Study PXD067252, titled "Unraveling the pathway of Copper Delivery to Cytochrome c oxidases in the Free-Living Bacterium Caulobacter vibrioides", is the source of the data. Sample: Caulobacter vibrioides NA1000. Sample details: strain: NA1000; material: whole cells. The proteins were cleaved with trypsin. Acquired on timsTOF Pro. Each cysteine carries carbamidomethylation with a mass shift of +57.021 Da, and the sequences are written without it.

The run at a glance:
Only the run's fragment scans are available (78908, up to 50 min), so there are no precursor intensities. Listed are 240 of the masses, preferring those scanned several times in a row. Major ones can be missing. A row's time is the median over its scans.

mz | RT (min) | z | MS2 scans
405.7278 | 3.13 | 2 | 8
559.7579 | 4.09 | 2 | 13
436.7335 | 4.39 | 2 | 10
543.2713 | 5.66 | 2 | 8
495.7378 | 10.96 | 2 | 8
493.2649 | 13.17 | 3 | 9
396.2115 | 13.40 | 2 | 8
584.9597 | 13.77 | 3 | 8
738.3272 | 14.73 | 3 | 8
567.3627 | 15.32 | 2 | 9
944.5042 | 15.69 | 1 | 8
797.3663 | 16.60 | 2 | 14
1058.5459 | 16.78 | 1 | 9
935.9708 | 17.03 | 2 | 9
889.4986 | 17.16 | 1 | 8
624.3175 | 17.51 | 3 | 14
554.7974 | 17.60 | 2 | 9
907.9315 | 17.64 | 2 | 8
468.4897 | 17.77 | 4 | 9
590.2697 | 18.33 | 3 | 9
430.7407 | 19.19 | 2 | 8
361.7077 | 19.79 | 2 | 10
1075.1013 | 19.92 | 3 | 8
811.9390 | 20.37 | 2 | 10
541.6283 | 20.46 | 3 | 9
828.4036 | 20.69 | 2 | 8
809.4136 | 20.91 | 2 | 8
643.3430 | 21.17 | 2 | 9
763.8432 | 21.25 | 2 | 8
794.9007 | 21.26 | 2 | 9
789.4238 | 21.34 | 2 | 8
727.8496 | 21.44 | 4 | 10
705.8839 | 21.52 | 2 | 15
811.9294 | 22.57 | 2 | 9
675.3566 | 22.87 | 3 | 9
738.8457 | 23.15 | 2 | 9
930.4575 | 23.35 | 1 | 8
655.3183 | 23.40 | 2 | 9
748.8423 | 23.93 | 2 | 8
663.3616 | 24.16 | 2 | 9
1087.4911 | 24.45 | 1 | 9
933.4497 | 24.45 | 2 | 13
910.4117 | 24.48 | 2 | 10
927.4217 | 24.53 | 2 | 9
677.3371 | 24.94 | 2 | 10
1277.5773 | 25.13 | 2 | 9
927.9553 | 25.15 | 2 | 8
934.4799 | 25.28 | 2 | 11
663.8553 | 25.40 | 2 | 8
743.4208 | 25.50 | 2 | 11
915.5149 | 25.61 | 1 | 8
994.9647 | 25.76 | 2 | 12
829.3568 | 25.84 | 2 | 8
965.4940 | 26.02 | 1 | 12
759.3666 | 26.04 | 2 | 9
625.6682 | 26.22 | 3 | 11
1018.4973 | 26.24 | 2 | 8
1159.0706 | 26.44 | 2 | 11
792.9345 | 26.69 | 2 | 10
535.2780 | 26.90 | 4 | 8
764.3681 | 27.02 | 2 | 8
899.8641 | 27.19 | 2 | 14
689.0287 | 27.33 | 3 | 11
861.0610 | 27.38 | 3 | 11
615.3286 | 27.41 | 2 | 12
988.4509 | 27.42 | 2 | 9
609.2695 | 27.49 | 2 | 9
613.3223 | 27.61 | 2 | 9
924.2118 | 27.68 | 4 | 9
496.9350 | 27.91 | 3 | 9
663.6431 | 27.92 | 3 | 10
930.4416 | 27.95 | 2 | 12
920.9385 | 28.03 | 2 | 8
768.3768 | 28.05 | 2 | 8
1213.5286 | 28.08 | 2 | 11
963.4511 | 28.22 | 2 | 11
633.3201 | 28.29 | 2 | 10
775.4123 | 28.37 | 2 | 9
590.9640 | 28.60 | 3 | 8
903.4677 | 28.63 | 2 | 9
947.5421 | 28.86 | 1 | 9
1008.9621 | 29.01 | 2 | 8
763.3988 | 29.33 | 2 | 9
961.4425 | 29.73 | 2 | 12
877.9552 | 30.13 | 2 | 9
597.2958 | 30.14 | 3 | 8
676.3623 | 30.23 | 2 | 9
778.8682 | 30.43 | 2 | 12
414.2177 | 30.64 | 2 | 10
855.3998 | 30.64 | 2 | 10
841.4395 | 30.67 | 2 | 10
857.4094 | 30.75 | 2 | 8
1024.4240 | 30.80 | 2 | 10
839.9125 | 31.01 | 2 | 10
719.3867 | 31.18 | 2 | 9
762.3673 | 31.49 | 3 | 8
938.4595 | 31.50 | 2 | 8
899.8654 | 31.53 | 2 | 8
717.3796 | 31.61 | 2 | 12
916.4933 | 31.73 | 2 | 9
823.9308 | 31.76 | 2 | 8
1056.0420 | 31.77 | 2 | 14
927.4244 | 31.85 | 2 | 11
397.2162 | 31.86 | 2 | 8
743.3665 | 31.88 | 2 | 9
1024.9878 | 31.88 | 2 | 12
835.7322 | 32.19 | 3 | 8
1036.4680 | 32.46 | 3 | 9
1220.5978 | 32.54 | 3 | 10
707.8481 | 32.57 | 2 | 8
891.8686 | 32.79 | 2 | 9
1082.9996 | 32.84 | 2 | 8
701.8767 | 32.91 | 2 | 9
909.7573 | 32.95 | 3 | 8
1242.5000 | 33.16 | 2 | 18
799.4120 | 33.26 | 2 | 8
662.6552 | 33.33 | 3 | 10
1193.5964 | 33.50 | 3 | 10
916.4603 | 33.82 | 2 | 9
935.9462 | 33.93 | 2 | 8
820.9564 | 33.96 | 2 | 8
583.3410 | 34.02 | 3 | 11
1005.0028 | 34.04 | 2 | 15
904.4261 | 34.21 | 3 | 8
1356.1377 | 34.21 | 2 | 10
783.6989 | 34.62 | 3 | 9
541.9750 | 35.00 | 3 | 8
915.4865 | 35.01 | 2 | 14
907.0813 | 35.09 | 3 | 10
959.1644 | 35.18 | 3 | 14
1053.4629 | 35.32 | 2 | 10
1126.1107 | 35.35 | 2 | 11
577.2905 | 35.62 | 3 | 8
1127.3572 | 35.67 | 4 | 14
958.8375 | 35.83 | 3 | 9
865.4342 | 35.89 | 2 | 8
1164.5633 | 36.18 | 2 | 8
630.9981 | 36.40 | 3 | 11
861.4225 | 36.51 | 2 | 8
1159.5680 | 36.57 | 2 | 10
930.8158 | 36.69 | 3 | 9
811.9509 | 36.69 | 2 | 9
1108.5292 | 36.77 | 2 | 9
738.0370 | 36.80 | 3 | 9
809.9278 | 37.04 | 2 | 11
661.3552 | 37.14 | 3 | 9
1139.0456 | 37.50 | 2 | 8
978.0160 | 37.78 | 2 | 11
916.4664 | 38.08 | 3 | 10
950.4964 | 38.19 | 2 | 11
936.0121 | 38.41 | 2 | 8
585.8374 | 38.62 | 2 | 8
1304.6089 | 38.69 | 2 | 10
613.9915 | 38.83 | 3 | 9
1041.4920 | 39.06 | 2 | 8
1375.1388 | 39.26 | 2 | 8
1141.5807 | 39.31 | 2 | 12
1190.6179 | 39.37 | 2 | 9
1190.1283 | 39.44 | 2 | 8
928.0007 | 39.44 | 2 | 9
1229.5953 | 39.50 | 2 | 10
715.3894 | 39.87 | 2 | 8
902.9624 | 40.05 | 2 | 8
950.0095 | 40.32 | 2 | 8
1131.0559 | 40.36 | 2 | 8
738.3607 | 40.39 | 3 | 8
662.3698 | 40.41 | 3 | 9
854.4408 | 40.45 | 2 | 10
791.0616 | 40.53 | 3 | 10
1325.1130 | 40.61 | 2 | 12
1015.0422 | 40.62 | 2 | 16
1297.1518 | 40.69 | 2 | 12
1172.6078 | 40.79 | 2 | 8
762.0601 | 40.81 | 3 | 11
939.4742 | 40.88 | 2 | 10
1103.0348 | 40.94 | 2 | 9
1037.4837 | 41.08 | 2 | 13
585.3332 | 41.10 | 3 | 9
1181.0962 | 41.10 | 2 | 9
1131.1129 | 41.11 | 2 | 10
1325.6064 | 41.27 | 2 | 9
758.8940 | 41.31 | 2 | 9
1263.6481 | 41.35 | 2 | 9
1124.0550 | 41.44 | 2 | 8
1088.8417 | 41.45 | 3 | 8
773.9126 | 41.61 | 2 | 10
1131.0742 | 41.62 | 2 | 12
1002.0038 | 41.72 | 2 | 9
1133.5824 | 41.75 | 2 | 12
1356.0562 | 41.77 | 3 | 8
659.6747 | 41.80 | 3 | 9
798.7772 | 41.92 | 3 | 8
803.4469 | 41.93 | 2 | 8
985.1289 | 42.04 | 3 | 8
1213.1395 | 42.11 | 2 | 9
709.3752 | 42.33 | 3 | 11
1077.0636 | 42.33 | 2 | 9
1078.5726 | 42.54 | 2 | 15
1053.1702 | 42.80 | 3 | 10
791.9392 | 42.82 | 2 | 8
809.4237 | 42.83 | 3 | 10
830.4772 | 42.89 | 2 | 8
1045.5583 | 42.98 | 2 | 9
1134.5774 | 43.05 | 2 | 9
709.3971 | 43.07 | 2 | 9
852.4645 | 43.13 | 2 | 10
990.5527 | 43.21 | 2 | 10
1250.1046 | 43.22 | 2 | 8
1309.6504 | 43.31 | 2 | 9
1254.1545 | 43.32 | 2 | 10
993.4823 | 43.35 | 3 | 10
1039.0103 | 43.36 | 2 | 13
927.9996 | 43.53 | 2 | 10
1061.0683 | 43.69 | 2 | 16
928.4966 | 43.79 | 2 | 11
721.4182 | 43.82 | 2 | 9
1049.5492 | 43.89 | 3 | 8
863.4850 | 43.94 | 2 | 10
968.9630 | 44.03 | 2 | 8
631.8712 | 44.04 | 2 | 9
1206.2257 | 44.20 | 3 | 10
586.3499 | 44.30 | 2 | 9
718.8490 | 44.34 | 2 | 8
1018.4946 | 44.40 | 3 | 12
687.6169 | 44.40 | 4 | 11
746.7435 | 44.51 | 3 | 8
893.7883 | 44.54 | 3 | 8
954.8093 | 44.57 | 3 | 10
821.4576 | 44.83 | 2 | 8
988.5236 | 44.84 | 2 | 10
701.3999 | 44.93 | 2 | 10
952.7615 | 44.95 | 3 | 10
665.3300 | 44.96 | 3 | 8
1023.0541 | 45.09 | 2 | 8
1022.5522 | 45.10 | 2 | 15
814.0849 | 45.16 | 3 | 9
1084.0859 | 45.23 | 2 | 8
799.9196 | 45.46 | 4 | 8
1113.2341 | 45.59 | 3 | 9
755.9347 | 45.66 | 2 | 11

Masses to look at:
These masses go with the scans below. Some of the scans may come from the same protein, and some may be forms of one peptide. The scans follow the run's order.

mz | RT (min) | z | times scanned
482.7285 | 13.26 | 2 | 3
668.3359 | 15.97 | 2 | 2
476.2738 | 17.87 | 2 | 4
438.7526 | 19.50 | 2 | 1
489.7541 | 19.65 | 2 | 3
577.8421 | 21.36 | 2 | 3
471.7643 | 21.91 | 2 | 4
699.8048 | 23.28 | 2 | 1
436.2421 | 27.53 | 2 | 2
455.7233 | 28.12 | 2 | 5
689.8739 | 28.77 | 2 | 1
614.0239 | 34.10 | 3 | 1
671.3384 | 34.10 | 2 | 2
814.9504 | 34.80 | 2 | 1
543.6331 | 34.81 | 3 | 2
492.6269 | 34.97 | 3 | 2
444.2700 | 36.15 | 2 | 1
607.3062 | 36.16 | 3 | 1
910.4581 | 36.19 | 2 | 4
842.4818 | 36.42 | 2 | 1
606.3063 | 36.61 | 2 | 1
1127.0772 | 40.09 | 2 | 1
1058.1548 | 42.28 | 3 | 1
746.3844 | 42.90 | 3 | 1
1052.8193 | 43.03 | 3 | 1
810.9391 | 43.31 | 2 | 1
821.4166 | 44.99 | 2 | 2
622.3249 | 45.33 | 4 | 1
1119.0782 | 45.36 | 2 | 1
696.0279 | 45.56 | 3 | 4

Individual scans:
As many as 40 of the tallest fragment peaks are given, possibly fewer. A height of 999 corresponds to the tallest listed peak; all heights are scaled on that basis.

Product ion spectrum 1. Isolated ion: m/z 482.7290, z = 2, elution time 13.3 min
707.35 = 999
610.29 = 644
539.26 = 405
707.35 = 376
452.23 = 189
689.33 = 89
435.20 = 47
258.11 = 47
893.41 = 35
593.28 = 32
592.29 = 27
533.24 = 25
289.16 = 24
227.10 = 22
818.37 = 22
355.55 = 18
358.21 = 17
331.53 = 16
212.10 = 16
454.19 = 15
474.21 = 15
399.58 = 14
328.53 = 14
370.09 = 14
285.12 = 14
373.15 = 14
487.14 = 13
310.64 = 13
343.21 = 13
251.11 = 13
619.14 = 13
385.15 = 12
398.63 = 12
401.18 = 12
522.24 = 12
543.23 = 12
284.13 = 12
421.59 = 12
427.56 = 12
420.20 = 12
Explained peaks:
ion	m/z
y(2)	289.16
y(3)	452.23
y(4)	539.26
y(5)	610.29
y(6)	707.35
y(8)	893.41
b(3)	258.11
y(3)-NH3	435.20
y(5)-H2O	592.29
y(6)-H2O	689.33
p-NH3(2+)	474.21
internal-EP	227.10
internal-GEP	284.13
Hits: {"AGEPASYNR": "99%"}

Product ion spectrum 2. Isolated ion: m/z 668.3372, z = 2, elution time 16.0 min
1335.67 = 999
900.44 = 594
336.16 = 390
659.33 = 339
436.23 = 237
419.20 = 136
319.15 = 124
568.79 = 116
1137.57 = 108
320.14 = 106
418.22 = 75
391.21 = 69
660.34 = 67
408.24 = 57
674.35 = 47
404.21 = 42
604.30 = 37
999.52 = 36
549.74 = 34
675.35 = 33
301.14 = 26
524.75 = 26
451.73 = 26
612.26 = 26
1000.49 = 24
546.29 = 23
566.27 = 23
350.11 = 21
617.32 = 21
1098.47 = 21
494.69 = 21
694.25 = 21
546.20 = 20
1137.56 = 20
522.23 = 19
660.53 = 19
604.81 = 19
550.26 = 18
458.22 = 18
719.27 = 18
Explained peaks: none made
Hits: unidentified

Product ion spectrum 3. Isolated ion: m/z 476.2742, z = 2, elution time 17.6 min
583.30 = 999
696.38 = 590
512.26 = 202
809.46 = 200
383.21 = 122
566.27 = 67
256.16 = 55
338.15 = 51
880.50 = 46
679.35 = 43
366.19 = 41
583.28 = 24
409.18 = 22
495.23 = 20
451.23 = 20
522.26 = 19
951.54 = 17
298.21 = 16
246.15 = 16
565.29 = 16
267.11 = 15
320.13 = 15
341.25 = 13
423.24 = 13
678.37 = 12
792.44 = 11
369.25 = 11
Explained peaks:
ion	m/z
y(2)	246.15
y(3)	383.21
y(4)	512.26
y(5)	583.30
y(6)	696.38
y(7)	809.46
y(8)	880.50
b(3)	256.16
b(4)	369.25
y(3)-NH3	366.19
y(4)-NH3	495.23
y(5)-H2O	565.29
y(5)-NH3	566.27
y(6)-H2O	678.37
y(6)-NH3	679.35
y(7)-NH3	792.44
a(4)	341.25
p	951.54
internal-EH	267.11
internal-AEH-H2O	320.13
internal-AEH	338.15
internal-AEHA	409.18
internal-IAEH	451.23
Hits: {"AALIAEHAR": "99%"}

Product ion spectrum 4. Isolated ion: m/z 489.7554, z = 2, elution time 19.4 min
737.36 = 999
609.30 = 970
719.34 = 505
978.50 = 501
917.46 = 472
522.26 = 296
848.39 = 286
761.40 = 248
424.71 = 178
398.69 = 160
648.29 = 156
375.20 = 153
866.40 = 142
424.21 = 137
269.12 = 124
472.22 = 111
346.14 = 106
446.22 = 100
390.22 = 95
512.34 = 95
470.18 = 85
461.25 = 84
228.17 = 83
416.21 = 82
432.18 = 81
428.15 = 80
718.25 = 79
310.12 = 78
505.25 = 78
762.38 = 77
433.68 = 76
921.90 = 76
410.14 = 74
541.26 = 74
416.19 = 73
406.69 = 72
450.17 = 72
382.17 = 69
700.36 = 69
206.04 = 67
Explained peaks:
ion	m/z
y(3)	375.20
y(4)	522.26
y(5)	609.30
y(6)	737.36
y(4)-NH3	505.25
y(6)-H2O	719.34
y(7)-NH3	848.39
y(7)-H2O(2+)	424.21
p	978.50
Hits: {"LQQSFAER": "99%"}

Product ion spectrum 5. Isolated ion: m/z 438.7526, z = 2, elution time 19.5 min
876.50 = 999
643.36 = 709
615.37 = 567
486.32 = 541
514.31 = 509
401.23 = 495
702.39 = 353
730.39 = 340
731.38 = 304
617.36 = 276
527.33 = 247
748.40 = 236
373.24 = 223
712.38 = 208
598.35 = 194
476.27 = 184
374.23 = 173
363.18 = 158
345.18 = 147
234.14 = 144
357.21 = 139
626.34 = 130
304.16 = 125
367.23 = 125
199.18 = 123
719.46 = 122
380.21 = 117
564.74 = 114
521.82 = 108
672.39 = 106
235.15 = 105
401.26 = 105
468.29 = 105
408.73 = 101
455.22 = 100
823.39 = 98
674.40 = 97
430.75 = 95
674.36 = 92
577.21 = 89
Explained peaks:
ion	m/z
y(2)	234.14
y(3)	363.18
y(4)	476.27
b(3)	401.23
b(4)	514.31
b(5)	643.36
b(6)	730.39
y(3)-H2O	345.18
y(6)-H2O	702.39
b(5)-NH3	626.34
b(6)-H2O	712.38
a(3)	373.24
a(4)	486.32
p	876.50
Hits: {"RMLLESK": "98%"}

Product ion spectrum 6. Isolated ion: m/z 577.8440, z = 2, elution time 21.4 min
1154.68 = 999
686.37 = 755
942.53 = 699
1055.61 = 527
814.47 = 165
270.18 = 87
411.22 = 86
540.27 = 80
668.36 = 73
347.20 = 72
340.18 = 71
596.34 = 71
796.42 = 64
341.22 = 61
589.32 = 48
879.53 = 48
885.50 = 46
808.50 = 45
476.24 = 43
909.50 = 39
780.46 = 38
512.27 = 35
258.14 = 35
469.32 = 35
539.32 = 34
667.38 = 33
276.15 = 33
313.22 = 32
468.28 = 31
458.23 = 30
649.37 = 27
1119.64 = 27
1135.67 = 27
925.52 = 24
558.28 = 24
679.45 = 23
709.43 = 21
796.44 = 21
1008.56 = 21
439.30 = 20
Explained peaks:
ion	m/z
y(2)	276.15
y(3)	347.20
y(4)	476.24
y(5)	589.32
y(6)	686.37
y(7)	814.47
y(8)	885.50
y(9)	942.53
y(10)	1055.61
b(3)	270.18
b(4)	341.22
b(5)	469.32
b(7)	679.45
b(8)	808.50
b(9)	879.53
b(10)	1008.56
y(2)-H2O	258.14
y(4)-H2O	458.23
y(6)-H2O	668.36
y(7)-H2O	796.44
y(9)-NH3	925.52
a(4)	313.22
p	1154.68
internal-PLE	340.18
internal-PLEA	411.22
internal-KPLE	468.28
internal-PLEAE	540.27
Hits: {"VLGAKPLEAEK": "99%"}

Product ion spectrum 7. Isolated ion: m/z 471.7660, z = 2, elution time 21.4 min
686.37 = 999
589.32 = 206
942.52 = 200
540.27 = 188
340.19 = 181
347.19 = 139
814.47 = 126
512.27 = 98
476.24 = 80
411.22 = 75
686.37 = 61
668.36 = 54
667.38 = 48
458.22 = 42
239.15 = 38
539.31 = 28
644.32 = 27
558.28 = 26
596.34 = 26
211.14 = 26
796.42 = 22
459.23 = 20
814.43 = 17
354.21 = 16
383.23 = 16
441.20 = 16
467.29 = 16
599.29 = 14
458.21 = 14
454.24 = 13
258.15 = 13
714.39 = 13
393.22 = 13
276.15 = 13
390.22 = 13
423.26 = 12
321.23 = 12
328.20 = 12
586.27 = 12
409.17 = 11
Compared with scan 6, this peptide measures about 212.16 Da lighter. Recurring here: scan 6's y(2), y(3), y(4), y(5), y(6) and y(7). Moved by the same mass: that scan's b(7) to 467.29 (b(5) here), b(8) to 596.34 (b(6) here), b(9) to 667.38 (b(7) here), b(10) to 796.42 (b(8) here).
Explained peaks:
ion	m/z
y(2)	276.15
y(3)	347.19
y(4)	476.24
y(5)	589.32
y(6)	686.37
y(7)	814.47
b(4)	354.21
b(5)	467.29
b(6)	596.34
b(7)	667.38
b(8)	796.42
y(2)-H2O	258.15
y(4)-H2O	458.22
y(6)-H2O	668.36
b(3)-H2O	239.15
p	942.52
internal-PL	211.14
internal-PLE	340.19
internal-PLEA	411.22
internal-PLEAE	540.27
Hits: {"GAKPLEAEK": "99%"}

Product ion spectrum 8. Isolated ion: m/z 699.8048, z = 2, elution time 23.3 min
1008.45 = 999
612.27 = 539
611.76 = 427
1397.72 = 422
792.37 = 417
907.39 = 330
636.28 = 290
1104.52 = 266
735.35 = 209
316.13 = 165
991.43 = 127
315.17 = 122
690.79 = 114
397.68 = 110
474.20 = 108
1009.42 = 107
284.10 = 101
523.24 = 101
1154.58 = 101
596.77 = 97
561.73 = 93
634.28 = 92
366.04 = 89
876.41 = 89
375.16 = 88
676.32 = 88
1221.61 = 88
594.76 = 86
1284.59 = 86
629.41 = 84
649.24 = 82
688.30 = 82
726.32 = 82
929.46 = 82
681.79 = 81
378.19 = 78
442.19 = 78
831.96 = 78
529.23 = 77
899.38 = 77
Explained peaks:
ion	m/z
y(5)	636.28
y(6)	735.35
y(7)	792.37
y(8)	907.39
y(9)	1008.45
y(9)-NH3	991.43
y(10)-NH3(2+)	561.73
y(11)-H2O(2+)	611.76
y(11)-NH3(2+)	612.27
b(5)-H2O	474.20
p-H2O(2+)	690.79
Hits: {"ASTMTDGVNEMSR": "90%"}

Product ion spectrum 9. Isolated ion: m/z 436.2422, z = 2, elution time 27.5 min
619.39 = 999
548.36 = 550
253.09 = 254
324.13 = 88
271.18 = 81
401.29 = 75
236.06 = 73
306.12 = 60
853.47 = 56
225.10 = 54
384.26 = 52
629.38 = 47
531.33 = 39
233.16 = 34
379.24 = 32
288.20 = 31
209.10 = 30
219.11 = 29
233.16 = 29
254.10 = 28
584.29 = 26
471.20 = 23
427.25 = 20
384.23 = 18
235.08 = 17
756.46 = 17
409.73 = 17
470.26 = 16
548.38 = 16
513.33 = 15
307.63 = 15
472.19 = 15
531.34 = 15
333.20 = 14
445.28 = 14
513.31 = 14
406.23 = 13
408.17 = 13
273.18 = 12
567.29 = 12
Explained peaks:
ion	m/z
y(2)	288.20
y(3)	401.29
y(4)	548.36
y(5)	619.39
y(6)	756.46
b(2)	253.09
b(3)	324.13
b(4)	471.20
b(5)	584.29
y(2)-NH3	271.18
y(3)-NH3	384.26
y(4)-NH3	531.33
b(2)-H2O	235.08
b(3)-H2O	306.12
a(2)	225.10
internal-HA	209.10
internal-AF	219.11
Hits: {"DHAFILR": "99%"}

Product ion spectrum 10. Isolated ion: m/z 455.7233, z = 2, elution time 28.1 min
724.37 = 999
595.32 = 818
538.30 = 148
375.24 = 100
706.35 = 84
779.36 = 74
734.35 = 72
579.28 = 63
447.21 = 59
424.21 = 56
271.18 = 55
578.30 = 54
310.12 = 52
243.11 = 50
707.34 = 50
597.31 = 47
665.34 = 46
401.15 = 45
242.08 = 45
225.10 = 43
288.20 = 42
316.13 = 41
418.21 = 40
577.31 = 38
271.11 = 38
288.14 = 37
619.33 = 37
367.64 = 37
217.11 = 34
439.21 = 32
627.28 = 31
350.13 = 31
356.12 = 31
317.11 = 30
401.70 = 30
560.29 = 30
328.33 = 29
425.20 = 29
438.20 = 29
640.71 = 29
Explained peaks:
ion	m/z
y(2)	288.20
y(3)	375.24
y(4)	538.30
y(5)	595.32
y(6)	724.37
b(2)	316.13
y(2)-NH3	271.18
y(5)-H2O	577.31
y(5)-NH3	578.30
y(6)-H2O	706.35
y(6)-NH3	707.34
a(2)	288.14
p-NH3(2+)	447.21
Hits: {"WEGYSIR": "99%"}

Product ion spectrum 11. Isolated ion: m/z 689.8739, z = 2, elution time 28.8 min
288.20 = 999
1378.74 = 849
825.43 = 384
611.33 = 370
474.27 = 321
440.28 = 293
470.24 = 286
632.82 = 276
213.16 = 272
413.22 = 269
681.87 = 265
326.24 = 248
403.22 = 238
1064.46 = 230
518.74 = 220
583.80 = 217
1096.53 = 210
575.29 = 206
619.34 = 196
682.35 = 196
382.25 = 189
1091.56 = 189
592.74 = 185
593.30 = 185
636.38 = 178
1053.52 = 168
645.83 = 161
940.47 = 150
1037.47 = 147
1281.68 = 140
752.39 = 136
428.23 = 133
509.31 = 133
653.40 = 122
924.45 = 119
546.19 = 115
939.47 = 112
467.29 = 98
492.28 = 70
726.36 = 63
Explained peaks:
ion	m/z
y(2)	288.20
y(4)	474.27
y(5)	611.33
y(6)	726.36
y(7)	825.43
y(7)(2+)	413.22
y(8)	939.47
y(8)(2+)	470.24
y(9)	1053.52
y(10)(2+)	583.80
b(2)	213.16
b(4)	440.28
b(6)	653.40
b(10)	1091.56
y(9)-NH3(2+)	518.74
y(10)-NH3(2+)	575.29
b(6)-NH3	636.38
Hits: {"VLLNNVDHADLR": "99%"}

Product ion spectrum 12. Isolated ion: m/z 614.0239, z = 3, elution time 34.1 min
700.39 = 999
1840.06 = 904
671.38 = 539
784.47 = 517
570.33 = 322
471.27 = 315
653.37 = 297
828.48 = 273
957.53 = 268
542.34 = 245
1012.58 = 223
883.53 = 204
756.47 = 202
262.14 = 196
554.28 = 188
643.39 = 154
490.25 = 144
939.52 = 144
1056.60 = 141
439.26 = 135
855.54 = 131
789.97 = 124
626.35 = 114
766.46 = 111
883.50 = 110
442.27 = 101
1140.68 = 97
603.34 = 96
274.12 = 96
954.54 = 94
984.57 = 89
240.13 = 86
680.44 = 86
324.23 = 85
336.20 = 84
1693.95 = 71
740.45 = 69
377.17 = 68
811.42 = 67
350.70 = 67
Explained peaks:
ion	m/z
y(2)	262.14
y(3)	377.17
y(4)	490.25
y(5)	603.34
y(6)	700.39
y(6)(2+)	350.70
y(7)	828.48
y(8)	957.53
y(9)	1056.60
b(5)	471.27
b(6)	570.33
b(7)	671.38
b(7)(2+)	336.20
b(8)	784.47
b(9)	883.53
b(9)(2+)	442.27
b(10)	1012.58
b(11)	1140.68
b(15)(2+)	789.97
b(16)	1693.95
y(8)-H2O	939.52
b(7)-H2O	653.37
b(8)-H2O	766.46
a(6)	542.34
a(7)	643.39
a(8)	756.47
a(9)	855.54
p	1840.06
internal-PLL	324.23
internal-PLLD	439.26
internal-PLLDD	554.28
Hits: {"RGVTGVTLVEKPLLDDK": "99%"}

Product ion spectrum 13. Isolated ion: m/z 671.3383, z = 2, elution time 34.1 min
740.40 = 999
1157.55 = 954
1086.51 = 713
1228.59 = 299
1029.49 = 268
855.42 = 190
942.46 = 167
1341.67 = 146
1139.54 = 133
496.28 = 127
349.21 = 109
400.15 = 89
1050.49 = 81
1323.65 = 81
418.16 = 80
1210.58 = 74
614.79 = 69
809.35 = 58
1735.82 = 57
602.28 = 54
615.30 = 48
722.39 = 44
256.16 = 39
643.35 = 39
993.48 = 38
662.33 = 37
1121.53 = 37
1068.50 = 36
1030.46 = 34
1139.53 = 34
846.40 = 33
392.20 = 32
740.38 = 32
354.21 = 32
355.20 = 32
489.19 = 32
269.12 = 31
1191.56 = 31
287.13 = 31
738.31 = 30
Explained peaks:
ion	m/z
y(3)	349.21
y(4)	496.28
y(5)	643.35
y(6)	740.40
y(7)	855.42
y(8)	942.46
y(9)	1029.49
y(10)	1086.51
y(11)	1157.55
y(12)	1228.59
y(12)(2+)	614.79
b(3)	256.16
b(7)	602.28
b(9)	846.40
b(10)	993.48
y(6)-H2O	722.39
y(10)-H2O	1068.50
y(11)-H2O	1139.54
y(12)-H2O	1210.58
p-H2O(2+)	662.33
p	1341.67
internal-AAGS	287.13
internal-PFF	392.20
Hits: {"IAAGSSDPFFTTK": "99%"}

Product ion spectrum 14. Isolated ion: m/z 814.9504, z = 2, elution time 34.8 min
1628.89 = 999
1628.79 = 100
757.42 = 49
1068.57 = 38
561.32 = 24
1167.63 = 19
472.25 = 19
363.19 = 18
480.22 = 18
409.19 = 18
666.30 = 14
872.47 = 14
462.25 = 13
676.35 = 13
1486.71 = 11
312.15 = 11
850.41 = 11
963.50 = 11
Explained peaks:
ion	m/z
y(3)	363.19
y(4)	462.25
y(5)	561.32
y(6)	676.35
y(8)	872.47
b(4)	472.25
b(7)	757.42
b(10)	1068.57
b(11)	1167.63
p	1628.89
Hits: {"SRLDTLAPVDVVSEK": "90%"}
Likely also present: AAHEAWLPGYMSAPK/2 at m/z 814.90, with b(4) 409.19, b(5) 480.22, b(6) 666.30, y(8) 850.41, y(9) 963.50, y(13) 1486.71

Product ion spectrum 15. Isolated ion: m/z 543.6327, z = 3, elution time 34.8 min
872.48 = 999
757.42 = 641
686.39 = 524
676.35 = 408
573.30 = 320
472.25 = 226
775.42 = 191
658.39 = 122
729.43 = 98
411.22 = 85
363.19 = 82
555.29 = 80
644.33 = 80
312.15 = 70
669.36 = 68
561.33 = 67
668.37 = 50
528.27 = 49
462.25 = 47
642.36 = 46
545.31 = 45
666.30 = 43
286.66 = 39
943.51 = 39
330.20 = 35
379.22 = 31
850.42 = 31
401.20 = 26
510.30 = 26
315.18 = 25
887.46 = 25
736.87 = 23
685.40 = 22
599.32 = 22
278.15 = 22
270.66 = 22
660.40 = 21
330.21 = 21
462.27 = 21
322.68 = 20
The same neutral mass as scan 14, in a different charge state and at about the same time. The peaks in common include that scan's b(4), b(7), y(3), y(4), y(5), y(6) and y(8).
Explained peaks:
ion	m/z
y(3)	363.19
y(4)	462.25
y(5)	561.33
y(6)	676.35
y(7)	775.42
y(8)	872.48
y(9)	943.51
b(4)	472.25
b(5)	573.30
b(6)	686.39
b(7)	757.42
b(7)(2+)	379.22
b(5)-H2O	555.29
b(5)-H2O(2+)	278.15
b(6)-H2O	668.37
b(6)-NH3	669.36
a(6)	658.39
a(7)	729.43
internal-PVDV	411.22
internal-PVDVV	510.30
Hits: {"SRLDTLAPVDVVSEK": "99%"}

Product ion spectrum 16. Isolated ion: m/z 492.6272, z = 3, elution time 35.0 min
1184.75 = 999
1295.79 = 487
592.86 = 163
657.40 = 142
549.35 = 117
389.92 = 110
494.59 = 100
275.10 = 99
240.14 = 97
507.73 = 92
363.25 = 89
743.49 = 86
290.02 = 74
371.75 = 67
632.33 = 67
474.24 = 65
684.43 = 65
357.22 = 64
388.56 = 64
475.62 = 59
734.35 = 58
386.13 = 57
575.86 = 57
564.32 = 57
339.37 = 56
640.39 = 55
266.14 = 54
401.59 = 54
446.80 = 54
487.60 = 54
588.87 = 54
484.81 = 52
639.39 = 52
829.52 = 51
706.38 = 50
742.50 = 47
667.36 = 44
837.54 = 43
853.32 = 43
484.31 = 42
Explained peaks:
ion	m/z
y(6)	742.50
y(6)(2+)	371.75
y(9)(2+)	549.35
y(10)	1184.75
y(6)-NH3(2+)	363.25
y(8)-NH3(2+)	484.31
y(11)-NH3	1295.79
b(2)-NH3	275.10
b(4)-H2O	474.24
b(10)-H2O(2+)	564.32
Hits: {"YQSLIEKLGLRR": "90%"}

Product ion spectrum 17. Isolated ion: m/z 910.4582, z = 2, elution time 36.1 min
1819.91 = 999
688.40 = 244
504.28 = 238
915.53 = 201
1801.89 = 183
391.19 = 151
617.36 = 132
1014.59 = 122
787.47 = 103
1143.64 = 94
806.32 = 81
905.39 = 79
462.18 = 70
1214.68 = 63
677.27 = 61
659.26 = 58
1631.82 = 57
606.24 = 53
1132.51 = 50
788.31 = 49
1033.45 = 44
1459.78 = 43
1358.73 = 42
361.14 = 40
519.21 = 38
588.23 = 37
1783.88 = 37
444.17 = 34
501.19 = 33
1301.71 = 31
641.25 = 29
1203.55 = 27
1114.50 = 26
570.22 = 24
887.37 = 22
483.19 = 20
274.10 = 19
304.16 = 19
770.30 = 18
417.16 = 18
Explained peaks:
ion	m/z
y(2)	304.16
y(3)	391.19
y(4)	504.28
y(5)	617.36
y(6)	688.40
y(7)	787.47
y(8)	915.53
y(9)	1014.59
y(10)	1143.64
y(11)	1214.68
y(12)	1301.71
y(13)	1358.73
y(14)	1459.78
y(16)	1631.82
b(4)	361.14
b(5)	462.18
b(6)	519.21
b(7)	606.24
b(8)	677.27
b(9)	806.32
b(10)	905.39
b(11)	1033.45
b(12)	1132.51
b(13)	1203.55
b(5)-H2O	444.17
b(6)-H2O	501.19
b(7)-H2O	588.23
b(8)-H2O	659.26
b(9)-H2O	788.31
b(10)-H2O	887.37
b(12)-H2O	1114.50
p	1819.91
internal-TGD	274.10
Hits: {"STGDTGSAEVQVAILSER": "99%"}

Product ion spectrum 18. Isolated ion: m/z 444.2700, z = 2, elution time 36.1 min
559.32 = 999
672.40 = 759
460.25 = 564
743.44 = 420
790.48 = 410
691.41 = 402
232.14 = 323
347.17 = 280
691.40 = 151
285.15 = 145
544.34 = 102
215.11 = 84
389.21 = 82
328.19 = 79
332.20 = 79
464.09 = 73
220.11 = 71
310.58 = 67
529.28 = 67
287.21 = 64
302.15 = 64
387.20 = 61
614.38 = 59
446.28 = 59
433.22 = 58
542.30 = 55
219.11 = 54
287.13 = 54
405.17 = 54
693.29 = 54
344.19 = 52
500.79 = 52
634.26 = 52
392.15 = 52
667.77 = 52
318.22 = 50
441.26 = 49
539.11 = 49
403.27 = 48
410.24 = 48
Explained peaks: none made
Hits: unassigned

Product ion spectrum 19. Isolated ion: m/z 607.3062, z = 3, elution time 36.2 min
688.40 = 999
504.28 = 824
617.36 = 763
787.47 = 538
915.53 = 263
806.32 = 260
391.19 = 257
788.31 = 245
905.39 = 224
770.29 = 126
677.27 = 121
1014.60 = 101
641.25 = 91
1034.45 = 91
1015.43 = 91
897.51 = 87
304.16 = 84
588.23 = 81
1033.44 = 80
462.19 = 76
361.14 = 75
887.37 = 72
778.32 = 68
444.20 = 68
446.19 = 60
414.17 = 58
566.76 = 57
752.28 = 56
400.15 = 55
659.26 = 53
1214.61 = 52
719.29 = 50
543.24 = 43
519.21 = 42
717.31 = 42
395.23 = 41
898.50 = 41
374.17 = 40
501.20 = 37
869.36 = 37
The same neutral mass as scan 17, at another charge and at about the same time. Shared peaks include scan 17's y(2), y(3), y(4), y(5), y(6), y(7), y(8) and y(9).
Explained peaks:
ion	m/z
y(2)	304.16
y(3)	391.19
y(4)	504.28
y(5)	617.36
y(6)	688.40
y(7)	787.47
y(8)	915.53
y(9)	1014.60
b(4)	361.14
b(5)	462.19
b(6)	519.21
b(8)	677.27
b(9)	806.32
b(10)	905.39
b(11)	1033.44
y(3)-NH3	374.17
y(8)-H2O	897.51
y(8)-NH3	898.50
b(6)-H2O	501.20
b(7)-H2O	588.23
b(8)-H2O	659.26
b(9)-H2O	788.31
b(10)-H2O	887.37
b(11)-H2O	1015.43
a(9)	778.32
b(11)+i	1034.45
Hits: {"STGDTGSAEVQVAILSER": "99%"}

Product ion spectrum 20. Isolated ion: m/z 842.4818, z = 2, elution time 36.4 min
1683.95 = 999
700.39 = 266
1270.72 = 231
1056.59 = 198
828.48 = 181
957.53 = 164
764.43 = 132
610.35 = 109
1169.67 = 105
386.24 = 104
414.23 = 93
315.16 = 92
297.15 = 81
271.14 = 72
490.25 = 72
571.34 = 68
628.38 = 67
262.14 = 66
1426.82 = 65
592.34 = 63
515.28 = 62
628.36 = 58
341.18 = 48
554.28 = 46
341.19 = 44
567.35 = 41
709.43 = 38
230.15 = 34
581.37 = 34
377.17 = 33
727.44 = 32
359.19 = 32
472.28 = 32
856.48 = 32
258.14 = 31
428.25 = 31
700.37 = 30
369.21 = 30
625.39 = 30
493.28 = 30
Relative to scan 12, the neutral mass is about 156.10 Da lighter. The peaks in common include scan 12's y(2), y(3), y(4), y(6), y(7), y(8) and y(9). Moved by the same mass: scan 12's b(5) to 315.16 (b(4) here), b(6) to 414.23 (b(5) here), b(7) to 515.28 (b(6) here), b(8) to 628.36 (b(7) here), b(9) to 727.44 (b(8) here).
Explained peaks:
ion	m/z
y(2)	262.14
y(3)	377.17
y(4)	490.25
y(6)	700.39
y(7)	828.48
y(8)	957.53
y(9)	1056.59
y(10)	1169.67
y(11)	1270.72
y(13)	1426.82
y(14)(2+)	764.43
b(3)	258.14
b(4)	315.16
b(5)	414.23
b(6)	515.28
b(7)	628.36
b(8)	727.44
b(9)	856.48
b(4)-H2O	297.15
b(7)-H2O	610.35
b(8)-H2O	709.43
a(3)	230.15
a(5)	386.24
p	1683.95
internal-TGVT	359.19
internal-PLLDD	554.28
Hits: {"GVTGVTLVEKPLLDDK": "99%"}

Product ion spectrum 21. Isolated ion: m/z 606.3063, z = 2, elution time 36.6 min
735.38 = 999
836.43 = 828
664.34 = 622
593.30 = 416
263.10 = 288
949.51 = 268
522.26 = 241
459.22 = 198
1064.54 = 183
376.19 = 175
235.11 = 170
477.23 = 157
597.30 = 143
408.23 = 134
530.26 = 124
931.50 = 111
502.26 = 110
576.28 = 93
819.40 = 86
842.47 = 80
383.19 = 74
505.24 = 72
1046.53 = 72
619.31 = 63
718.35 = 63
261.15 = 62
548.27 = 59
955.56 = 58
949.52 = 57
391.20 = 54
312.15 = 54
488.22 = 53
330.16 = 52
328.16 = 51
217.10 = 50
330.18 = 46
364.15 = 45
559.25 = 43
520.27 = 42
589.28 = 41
Explained peaks:
ion	m/z
y(2)	261.15
y(3)	408.23
y(4)	522.26
y(5)	593.30
y(6)	664.34
y(7)	735.38
y(8)	836.43
y(9)	949.51
y(10)	1064.54
b(2)	263.10
b(3)	376.19
b(4)	477.23
b(5)	548.27
b(6)	619.31
y(3)-NH3	391.20
y(4)-NH3	505.24
y(5)-NH3	576.28
y(7)-NH3	718.35
y(8)-NH3	819.40
y(9)-H2O	931.50
y(10)-H2O	1046.53
b(4)-H2O	459.22
b(5)-H2O	530.26
a(2)	235.11
a(5)	520.27
p-H2O(2+)	597.30
internal-DLT-H2O	312.15
internal-AAAN	328.16
internal-DLT	330.16
Hits: {"FDLTAAANFNK": "99%"}

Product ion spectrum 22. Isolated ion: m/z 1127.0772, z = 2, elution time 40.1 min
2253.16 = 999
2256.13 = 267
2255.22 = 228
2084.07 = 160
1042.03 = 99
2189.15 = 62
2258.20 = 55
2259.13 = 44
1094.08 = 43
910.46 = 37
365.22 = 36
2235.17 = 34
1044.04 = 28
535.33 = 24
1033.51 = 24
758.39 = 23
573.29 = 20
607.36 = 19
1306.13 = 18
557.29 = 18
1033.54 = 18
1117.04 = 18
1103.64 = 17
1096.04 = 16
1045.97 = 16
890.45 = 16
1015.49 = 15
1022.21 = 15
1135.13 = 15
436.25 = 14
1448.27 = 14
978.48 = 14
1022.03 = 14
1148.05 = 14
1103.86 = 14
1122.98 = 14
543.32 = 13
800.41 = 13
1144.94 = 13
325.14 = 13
Explained peaks:
ion	m/z
y(3)	365.22
y(4)	436.25
y(5)	535.33
y(18)(2+)	890.45
y(21)(2+)	1042.03
b(8)	758.39
y(21)-NH3(2+)	1033.51
Hits: {"LGVGM(+15.99)QGVAQGEAAYQAAVAFAK": "90%"}

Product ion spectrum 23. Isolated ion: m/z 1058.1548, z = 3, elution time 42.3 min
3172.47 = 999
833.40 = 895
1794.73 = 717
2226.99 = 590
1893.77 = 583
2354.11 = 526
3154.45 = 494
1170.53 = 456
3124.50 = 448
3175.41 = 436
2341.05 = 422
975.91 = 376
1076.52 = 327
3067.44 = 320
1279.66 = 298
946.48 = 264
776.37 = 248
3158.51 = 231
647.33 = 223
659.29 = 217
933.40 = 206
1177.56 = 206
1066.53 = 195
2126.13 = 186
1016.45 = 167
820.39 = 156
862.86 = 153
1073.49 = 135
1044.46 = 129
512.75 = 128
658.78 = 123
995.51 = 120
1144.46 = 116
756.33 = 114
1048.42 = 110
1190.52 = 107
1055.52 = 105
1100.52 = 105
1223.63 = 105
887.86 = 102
Explained peaks:
ion	m/z
y(6)	647.33
y(7)	776.37
y(8)	833.40
y(9)	946.48
y(12)	1279.66
b(12)(2+)	658.78
b(16)	1794.73
b(17)	1893.77
b(18)(2+)	975.91
b(21)(2+)	1170.53
b(22)-NH3(2+)	1190.52
Hits: {"MGIHGNATCVM(+15.99)QYDEAVGYLIGEENSGLK": "60%", "M(+15.99)GIHGNATCVMQYDEAVGYLIGEENSGLK": "30%"}

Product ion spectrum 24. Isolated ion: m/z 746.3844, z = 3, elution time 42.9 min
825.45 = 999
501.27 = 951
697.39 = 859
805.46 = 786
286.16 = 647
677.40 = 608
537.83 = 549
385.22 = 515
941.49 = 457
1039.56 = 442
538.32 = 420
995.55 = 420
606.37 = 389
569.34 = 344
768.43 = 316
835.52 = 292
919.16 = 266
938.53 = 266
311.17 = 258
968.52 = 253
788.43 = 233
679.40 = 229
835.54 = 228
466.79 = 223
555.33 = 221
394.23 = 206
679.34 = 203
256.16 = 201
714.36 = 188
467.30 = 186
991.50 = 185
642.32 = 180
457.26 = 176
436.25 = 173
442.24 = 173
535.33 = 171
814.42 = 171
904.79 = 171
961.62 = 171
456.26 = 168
Explained peaks:
ion	m/z
y(4)	436.25
y(5)	535.33
y(6)	606.37
y(7)	677.40
y(8)	805.46
y(9)	968.52
y(10)	1039.56
b(10)	941.49
y(8)-NH3	788.43
Hits: {"LGVGMQGVAQGEAAYQAAVAFAK": "90%"}

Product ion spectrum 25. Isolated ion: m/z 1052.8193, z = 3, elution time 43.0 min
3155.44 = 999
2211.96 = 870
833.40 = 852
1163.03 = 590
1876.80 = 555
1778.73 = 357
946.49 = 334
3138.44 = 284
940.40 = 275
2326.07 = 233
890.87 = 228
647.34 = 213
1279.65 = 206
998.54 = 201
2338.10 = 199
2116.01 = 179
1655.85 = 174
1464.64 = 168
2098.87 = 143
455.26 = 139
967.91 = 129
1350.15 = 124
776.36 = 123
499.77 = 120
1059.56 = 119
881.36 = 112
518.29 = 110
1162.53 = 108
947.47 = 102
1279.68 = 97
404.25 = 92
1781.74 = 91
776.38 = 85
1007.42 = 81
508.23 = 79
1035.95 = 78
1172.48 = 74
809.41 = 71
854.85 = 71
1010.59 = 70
Explained peaks:
ion	m/z
y(4)	404.25
y(5)	518.29
y(6)	647.34
y(7)	776.38
y(8)	833.40
y(9)	946.49
y(10)	1059.56
y(12)	1279.65
y(19)	2116.01
b(11)	1172.48
b(16)	1778.73
b(18)(2+)	967.91
b(21)(2+)	1162.53
b(16)-NH3(2+)	881.36
Hits: {"MGIHGNATCVMQYDEAVGYLIGEENSGLK": "90%"}

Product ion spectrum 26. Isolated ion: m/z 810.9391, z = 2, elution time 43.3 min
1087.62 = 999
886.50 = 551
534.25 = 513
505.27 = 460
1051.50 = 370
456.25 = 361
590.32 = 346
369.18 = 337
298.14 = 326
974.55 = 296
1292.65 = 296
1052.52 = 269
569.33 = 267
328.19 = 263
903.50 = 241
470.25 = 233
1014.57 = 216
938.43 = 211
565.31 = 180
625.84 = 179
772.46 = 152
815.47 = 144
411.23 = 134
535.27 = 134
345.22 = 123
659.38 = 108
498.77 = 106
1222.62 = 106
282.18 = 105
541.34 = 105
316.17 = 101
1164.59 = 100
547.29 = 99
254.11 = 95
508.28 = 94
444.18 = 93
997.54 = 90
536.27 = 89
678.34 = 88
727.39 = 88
Explained peaks:
ion	m/z
y(5)	534.25
b(7)	659.38
b(8)	772.46
b(9)	903.50
b(10)	974.55
b(11)	1087.62
b(5)-NH3	470.25
internal-ALP	282.18
internal-PAE	298.14
internal-LMA	316.17
internal-LPAE	411.23
Hits: {"LKTGSATLMALPAEAF": "90%"}
Likely also present: DLVAGILEDEGYAVR/2 at m/z 810.42, with b(3) 328.19, b(5) 456.25, y(5) 565.31, b(6) 569.33, y(8) 938.43, y(10) 1164.59

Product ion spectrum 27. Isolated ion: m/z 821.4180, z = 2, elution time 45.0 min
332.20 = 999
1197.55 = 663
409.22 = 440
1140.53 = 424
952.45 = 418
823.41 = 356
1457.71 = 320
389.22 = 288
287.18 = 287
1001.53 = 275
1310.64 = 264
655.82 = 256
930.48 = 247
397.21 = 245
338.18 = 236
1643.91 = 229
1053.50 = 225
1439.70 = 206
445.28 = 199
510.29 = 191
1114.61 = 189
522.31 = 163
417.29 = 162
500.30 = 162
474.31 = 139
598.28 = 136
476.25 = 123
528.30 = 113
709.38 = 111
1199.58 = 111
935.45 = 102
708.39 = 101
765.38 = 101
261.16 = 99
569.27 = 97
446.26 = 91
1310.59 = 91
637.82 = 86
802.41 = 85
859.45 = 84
Explained peaks:
ion	m/z
y(2)	338.18
y(3)	409.22
y(4)	522.31
y(5)	708.39
y(6)	823.41
y(7)	952.45
y(8)	1053.50
y(9)	1140.53
y(10)	1197.55
y(11)	1310.64
y(11)(2+)	655.82
y(12)	1457.71
b(3)	332.20
b(4)	445.28
y(12)-H2O	1439.70
a(4)	417.29
internal-FL	261.16
internal-AFLG	389.22
Hits: {"IAFLGSTEDWLAYR": "99%"}
Likely also present: IAETIIAAANEVIEGK/2 at m/z 821.46, with y(4) 446.26, b(5) 528.30, y(8) 859.45, y(9) 930.48, y(10) 1001.53, y(11) 1114.61

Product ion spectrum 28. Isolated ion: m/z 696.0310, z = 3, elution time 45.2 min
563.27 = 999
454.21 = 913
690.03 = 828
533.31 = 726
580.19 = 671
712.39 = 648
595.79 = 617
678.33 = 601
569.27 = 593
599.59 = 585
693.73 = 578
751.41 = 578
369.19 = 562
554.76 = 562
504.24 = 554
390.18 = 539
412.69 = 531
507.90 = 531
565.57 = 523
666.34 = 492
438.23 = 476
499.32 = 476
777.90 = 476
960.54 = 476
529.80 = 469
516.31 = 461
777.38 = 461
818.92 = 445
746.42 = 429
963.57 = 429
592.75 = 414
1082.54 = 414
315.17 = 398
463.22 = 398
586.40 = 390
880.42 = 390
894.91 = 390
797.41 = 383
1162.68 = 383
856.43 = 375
Explained peaks: none made
Hits: none found

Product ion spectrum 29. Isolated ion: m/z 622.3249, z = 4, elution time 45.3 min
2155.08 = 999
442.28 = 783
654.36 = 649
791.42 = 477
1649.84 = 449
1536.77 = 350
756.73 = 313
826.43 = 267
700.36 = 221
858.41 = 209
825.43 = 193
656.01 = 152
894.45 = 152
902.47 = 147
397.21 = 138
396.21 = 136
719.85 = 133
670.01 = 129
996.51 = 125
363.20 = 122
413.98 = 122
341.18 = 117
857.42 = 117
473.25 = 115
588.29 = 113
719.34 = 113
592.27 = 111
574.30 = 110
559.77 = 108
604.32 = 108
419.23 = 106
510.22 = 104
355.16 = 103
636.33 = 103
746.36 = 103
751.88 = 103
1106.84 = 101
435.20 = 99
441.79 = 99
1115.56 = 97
Explained peaks:
ion	m/z
y(4)	442.28
y(6)	654.36
y(7)	791.42
y(7)(2+)	396.21
y(13)(2+)	700.36
y(14)	1536.77
y(15)	1649.84
y(15)(2+)	825.43
y(16)(3+)	574.30
y(18)(3+)	670.01
y(19)	2155.08
y(20)(3+)	756.73
y(17)-H2O(2+)	902.47
internal-FWT	435.20
Hits: {"AFLFWTALHGDLSHVHPDPAVR": "90%"}

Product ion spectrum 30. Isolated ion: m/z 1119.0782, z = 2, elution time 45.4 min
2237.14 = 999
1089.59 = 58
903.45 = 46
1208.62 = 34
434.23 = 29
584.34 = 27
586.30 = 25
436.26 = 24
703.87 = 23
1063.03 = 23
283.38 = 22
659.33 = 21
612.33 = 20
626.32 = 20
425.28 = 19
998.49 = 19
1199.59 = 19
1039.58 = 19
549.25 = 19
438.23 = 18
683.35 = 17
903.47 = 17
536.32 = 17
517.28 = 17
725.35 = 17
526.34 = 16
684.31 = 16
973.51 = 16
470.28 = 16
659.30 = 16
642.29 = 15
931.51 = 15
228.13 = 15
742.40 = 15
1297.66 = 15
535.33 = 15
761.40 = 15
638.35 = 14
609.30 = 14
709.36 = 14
Relative to scan 22, the neutral mass is about 16.00 Da lighter. The peaks in common include that scan's y(4) and y(5). Shifted by that mass: that scan's b(8) to 742.40.
Explained peaks:
ion	m/z
y(4)	436.26
y(5)	535.33
b(6)	586.30
b(8)	742.40
b(11)	998.49
p	2237.14
Hits: {"LGVGMQGVAQGEAAYQAAVAFAK": "60%"}

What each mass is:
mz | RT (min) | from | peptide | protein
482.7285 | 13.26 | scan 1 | AGEPASYNR | TonB-dependent outer membrane receptor (A0A0H3C848)
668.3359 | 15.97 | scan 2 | no label | -
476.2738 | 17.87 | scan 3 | AALIAEHAR | rpsO
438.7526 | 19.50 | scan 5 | RMLLESK | 3-methylmercaptopropionyl-CoA dehydrogenase (A0A0H3C3Q3)
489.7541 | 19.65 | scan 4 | LQQSFAER | Methyl-accepting chemotaxis protein (A0A0H3C800)
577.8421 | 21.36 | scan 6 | VLGAKPLEAEK | TonB-dependent outer membrane receptor (A0A0H3C848)
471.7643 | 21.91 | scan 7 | GAKPLEAEK | TonB-dependent outer membrane receptor (A0A0H3C848)
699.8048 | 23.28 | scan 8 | ASTMTDGVNEMSR | Methyl-accepting chemotaxis protein (A0A0H3C800)
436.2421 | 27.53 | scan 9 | DHAFILR | 3-methylmercaptopropionyl-CoA dehydrogenase (A0A0H3C3Q3)
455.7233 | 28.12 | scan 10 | WEGYSIR | TonB-dependent outer membrane receptor (A0A0H3C848)
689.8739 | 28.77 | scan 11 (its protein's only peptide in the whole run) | VLLNNVDHADLR | SapC family protein (A0A0H3C718) (rests on one peptide)
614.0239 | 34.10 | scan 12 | RGVTGVTLVEKPLLDDK | fixT
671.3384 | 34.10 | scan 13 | IAAGSSDPFFTTK | 3-methylmercaptopropionyl-CoA dehydrogenase (A0A0H3C3Q3)
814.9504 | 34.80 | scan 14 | SRLDTLAPVDVVSEK | TonB-dependent outer membrane receptor (A0A0H3C848)
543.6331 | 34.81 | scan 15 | SRLDTLAPVDVVSEK | TonB-dependent outer membrane receptor (A0A0H3C848)
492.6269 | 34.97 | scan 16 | YQSLIEKLGLRR | rpsO
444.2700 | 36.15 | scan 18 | no label | -
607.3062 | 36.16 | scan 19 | STGDTGSAEVQVAILSER | rpsO
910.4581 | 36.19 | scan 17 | STGDTGSAEVQVAILSER | rpsO
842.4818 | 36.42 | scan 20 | GVTGVTLVEKPLLDDK | fixT
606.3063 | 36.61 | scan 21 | FDLTAAANFNK | TonB-dependent outer membrane receptor (A0A0H3C848)
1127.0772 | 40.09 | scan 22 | LGVGM(+15.99)QGVAQGEAAYQAAVAFAK | 3-methylmercaptopropionyl-CoA dehydrogenase (A0A0H3C3Q3)
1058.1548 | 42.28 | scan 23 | MGIHGNATCVM(+15.99)QYDEAVGYLIGEENSGLK (site uncertain) | 3-methylmercaptopropionyl-CoA dehydrogenase (A0A0H3C3Q3)
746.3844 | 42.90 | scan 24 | LGVGMQGVAQGEAAYQAAVAFAK | 3-methylmercaptopropionyl-CoA dehydrogenase (A0A0H3C3Q3)
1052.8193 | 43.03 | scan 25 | MGIHGNATCVMQYDEAVGYLIGEENSGLK | 3-methylmercaptopropionyl-CoA dehydrogenase (A0A0H3C3Q3)
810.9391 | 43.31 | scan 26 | LKTGSATLMALPAEAF | 3-methylmercaptopropionyl-CoA dehydrogenase (A0A0H3C3Q3)
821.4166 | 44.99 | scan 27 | IAFLGSTEDWLAYR | ABC-type polysaccharide/polyol phosphate transport system, ATPase component (A0A0H3C5B4)
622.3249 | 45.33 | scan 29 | AFLFWTALHGDLSHVHPDPAVR | 3-methylmercaptopropionyl-CoA dehydrogenase (A0A0H3C3Q3)
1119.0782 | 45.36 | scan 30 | LGVGMQGVAQGEAAYQAAVAFAK (uncertain) | 3-methylmercaptopropionyl-CoA dehydrogenase (A0A0H3C3Q3), if the peptide is right
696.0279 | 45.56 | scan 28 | no label | -

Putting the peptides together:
- Scans 1, 6, 7, 10, 14, 15 and 21: 6 peptides of TonB-dependent outer membrane receptor (CCNA_01738, A0A0H3C848). These scans cover residues 47-61, 412-427, 553-563 and 654-664 of its 809 residues.
- Scans 3, 16, 17 and 19: 3 peptides of Small ribosomal subunit protein uS15 (rpsO, B8GWZ1). These scans cover residues 9-35 and 78-89 of its 89 residues.
- Scans 4 and 8: 2 peptides of Methyl-accepting chemotaxis protein (CCNA_01465, A0A0H3C800). These scans cover residues 243-250 and 276-288 of its 531 residues.
- Scans 5, 9, 13, 22, 23, 24, 25, 26 and 29: 7 peptides of 3-methylmercaptopropionyl-CoA dehydrogenase (CCNA_00078, A0A0H3C3Q3). These scans cover residues 9-15, 259-287, 298-320, 349-355, 363-384, 548-560 and 582-597 of its 597 residues. Scan 30 may belong here too.
- Scans 12 and 20: 2 peptides of Hypoxia negative feedback regulator FixT (fixT, A0A0H3C7T7). These scans cover residues 93-109 of its 125 residues.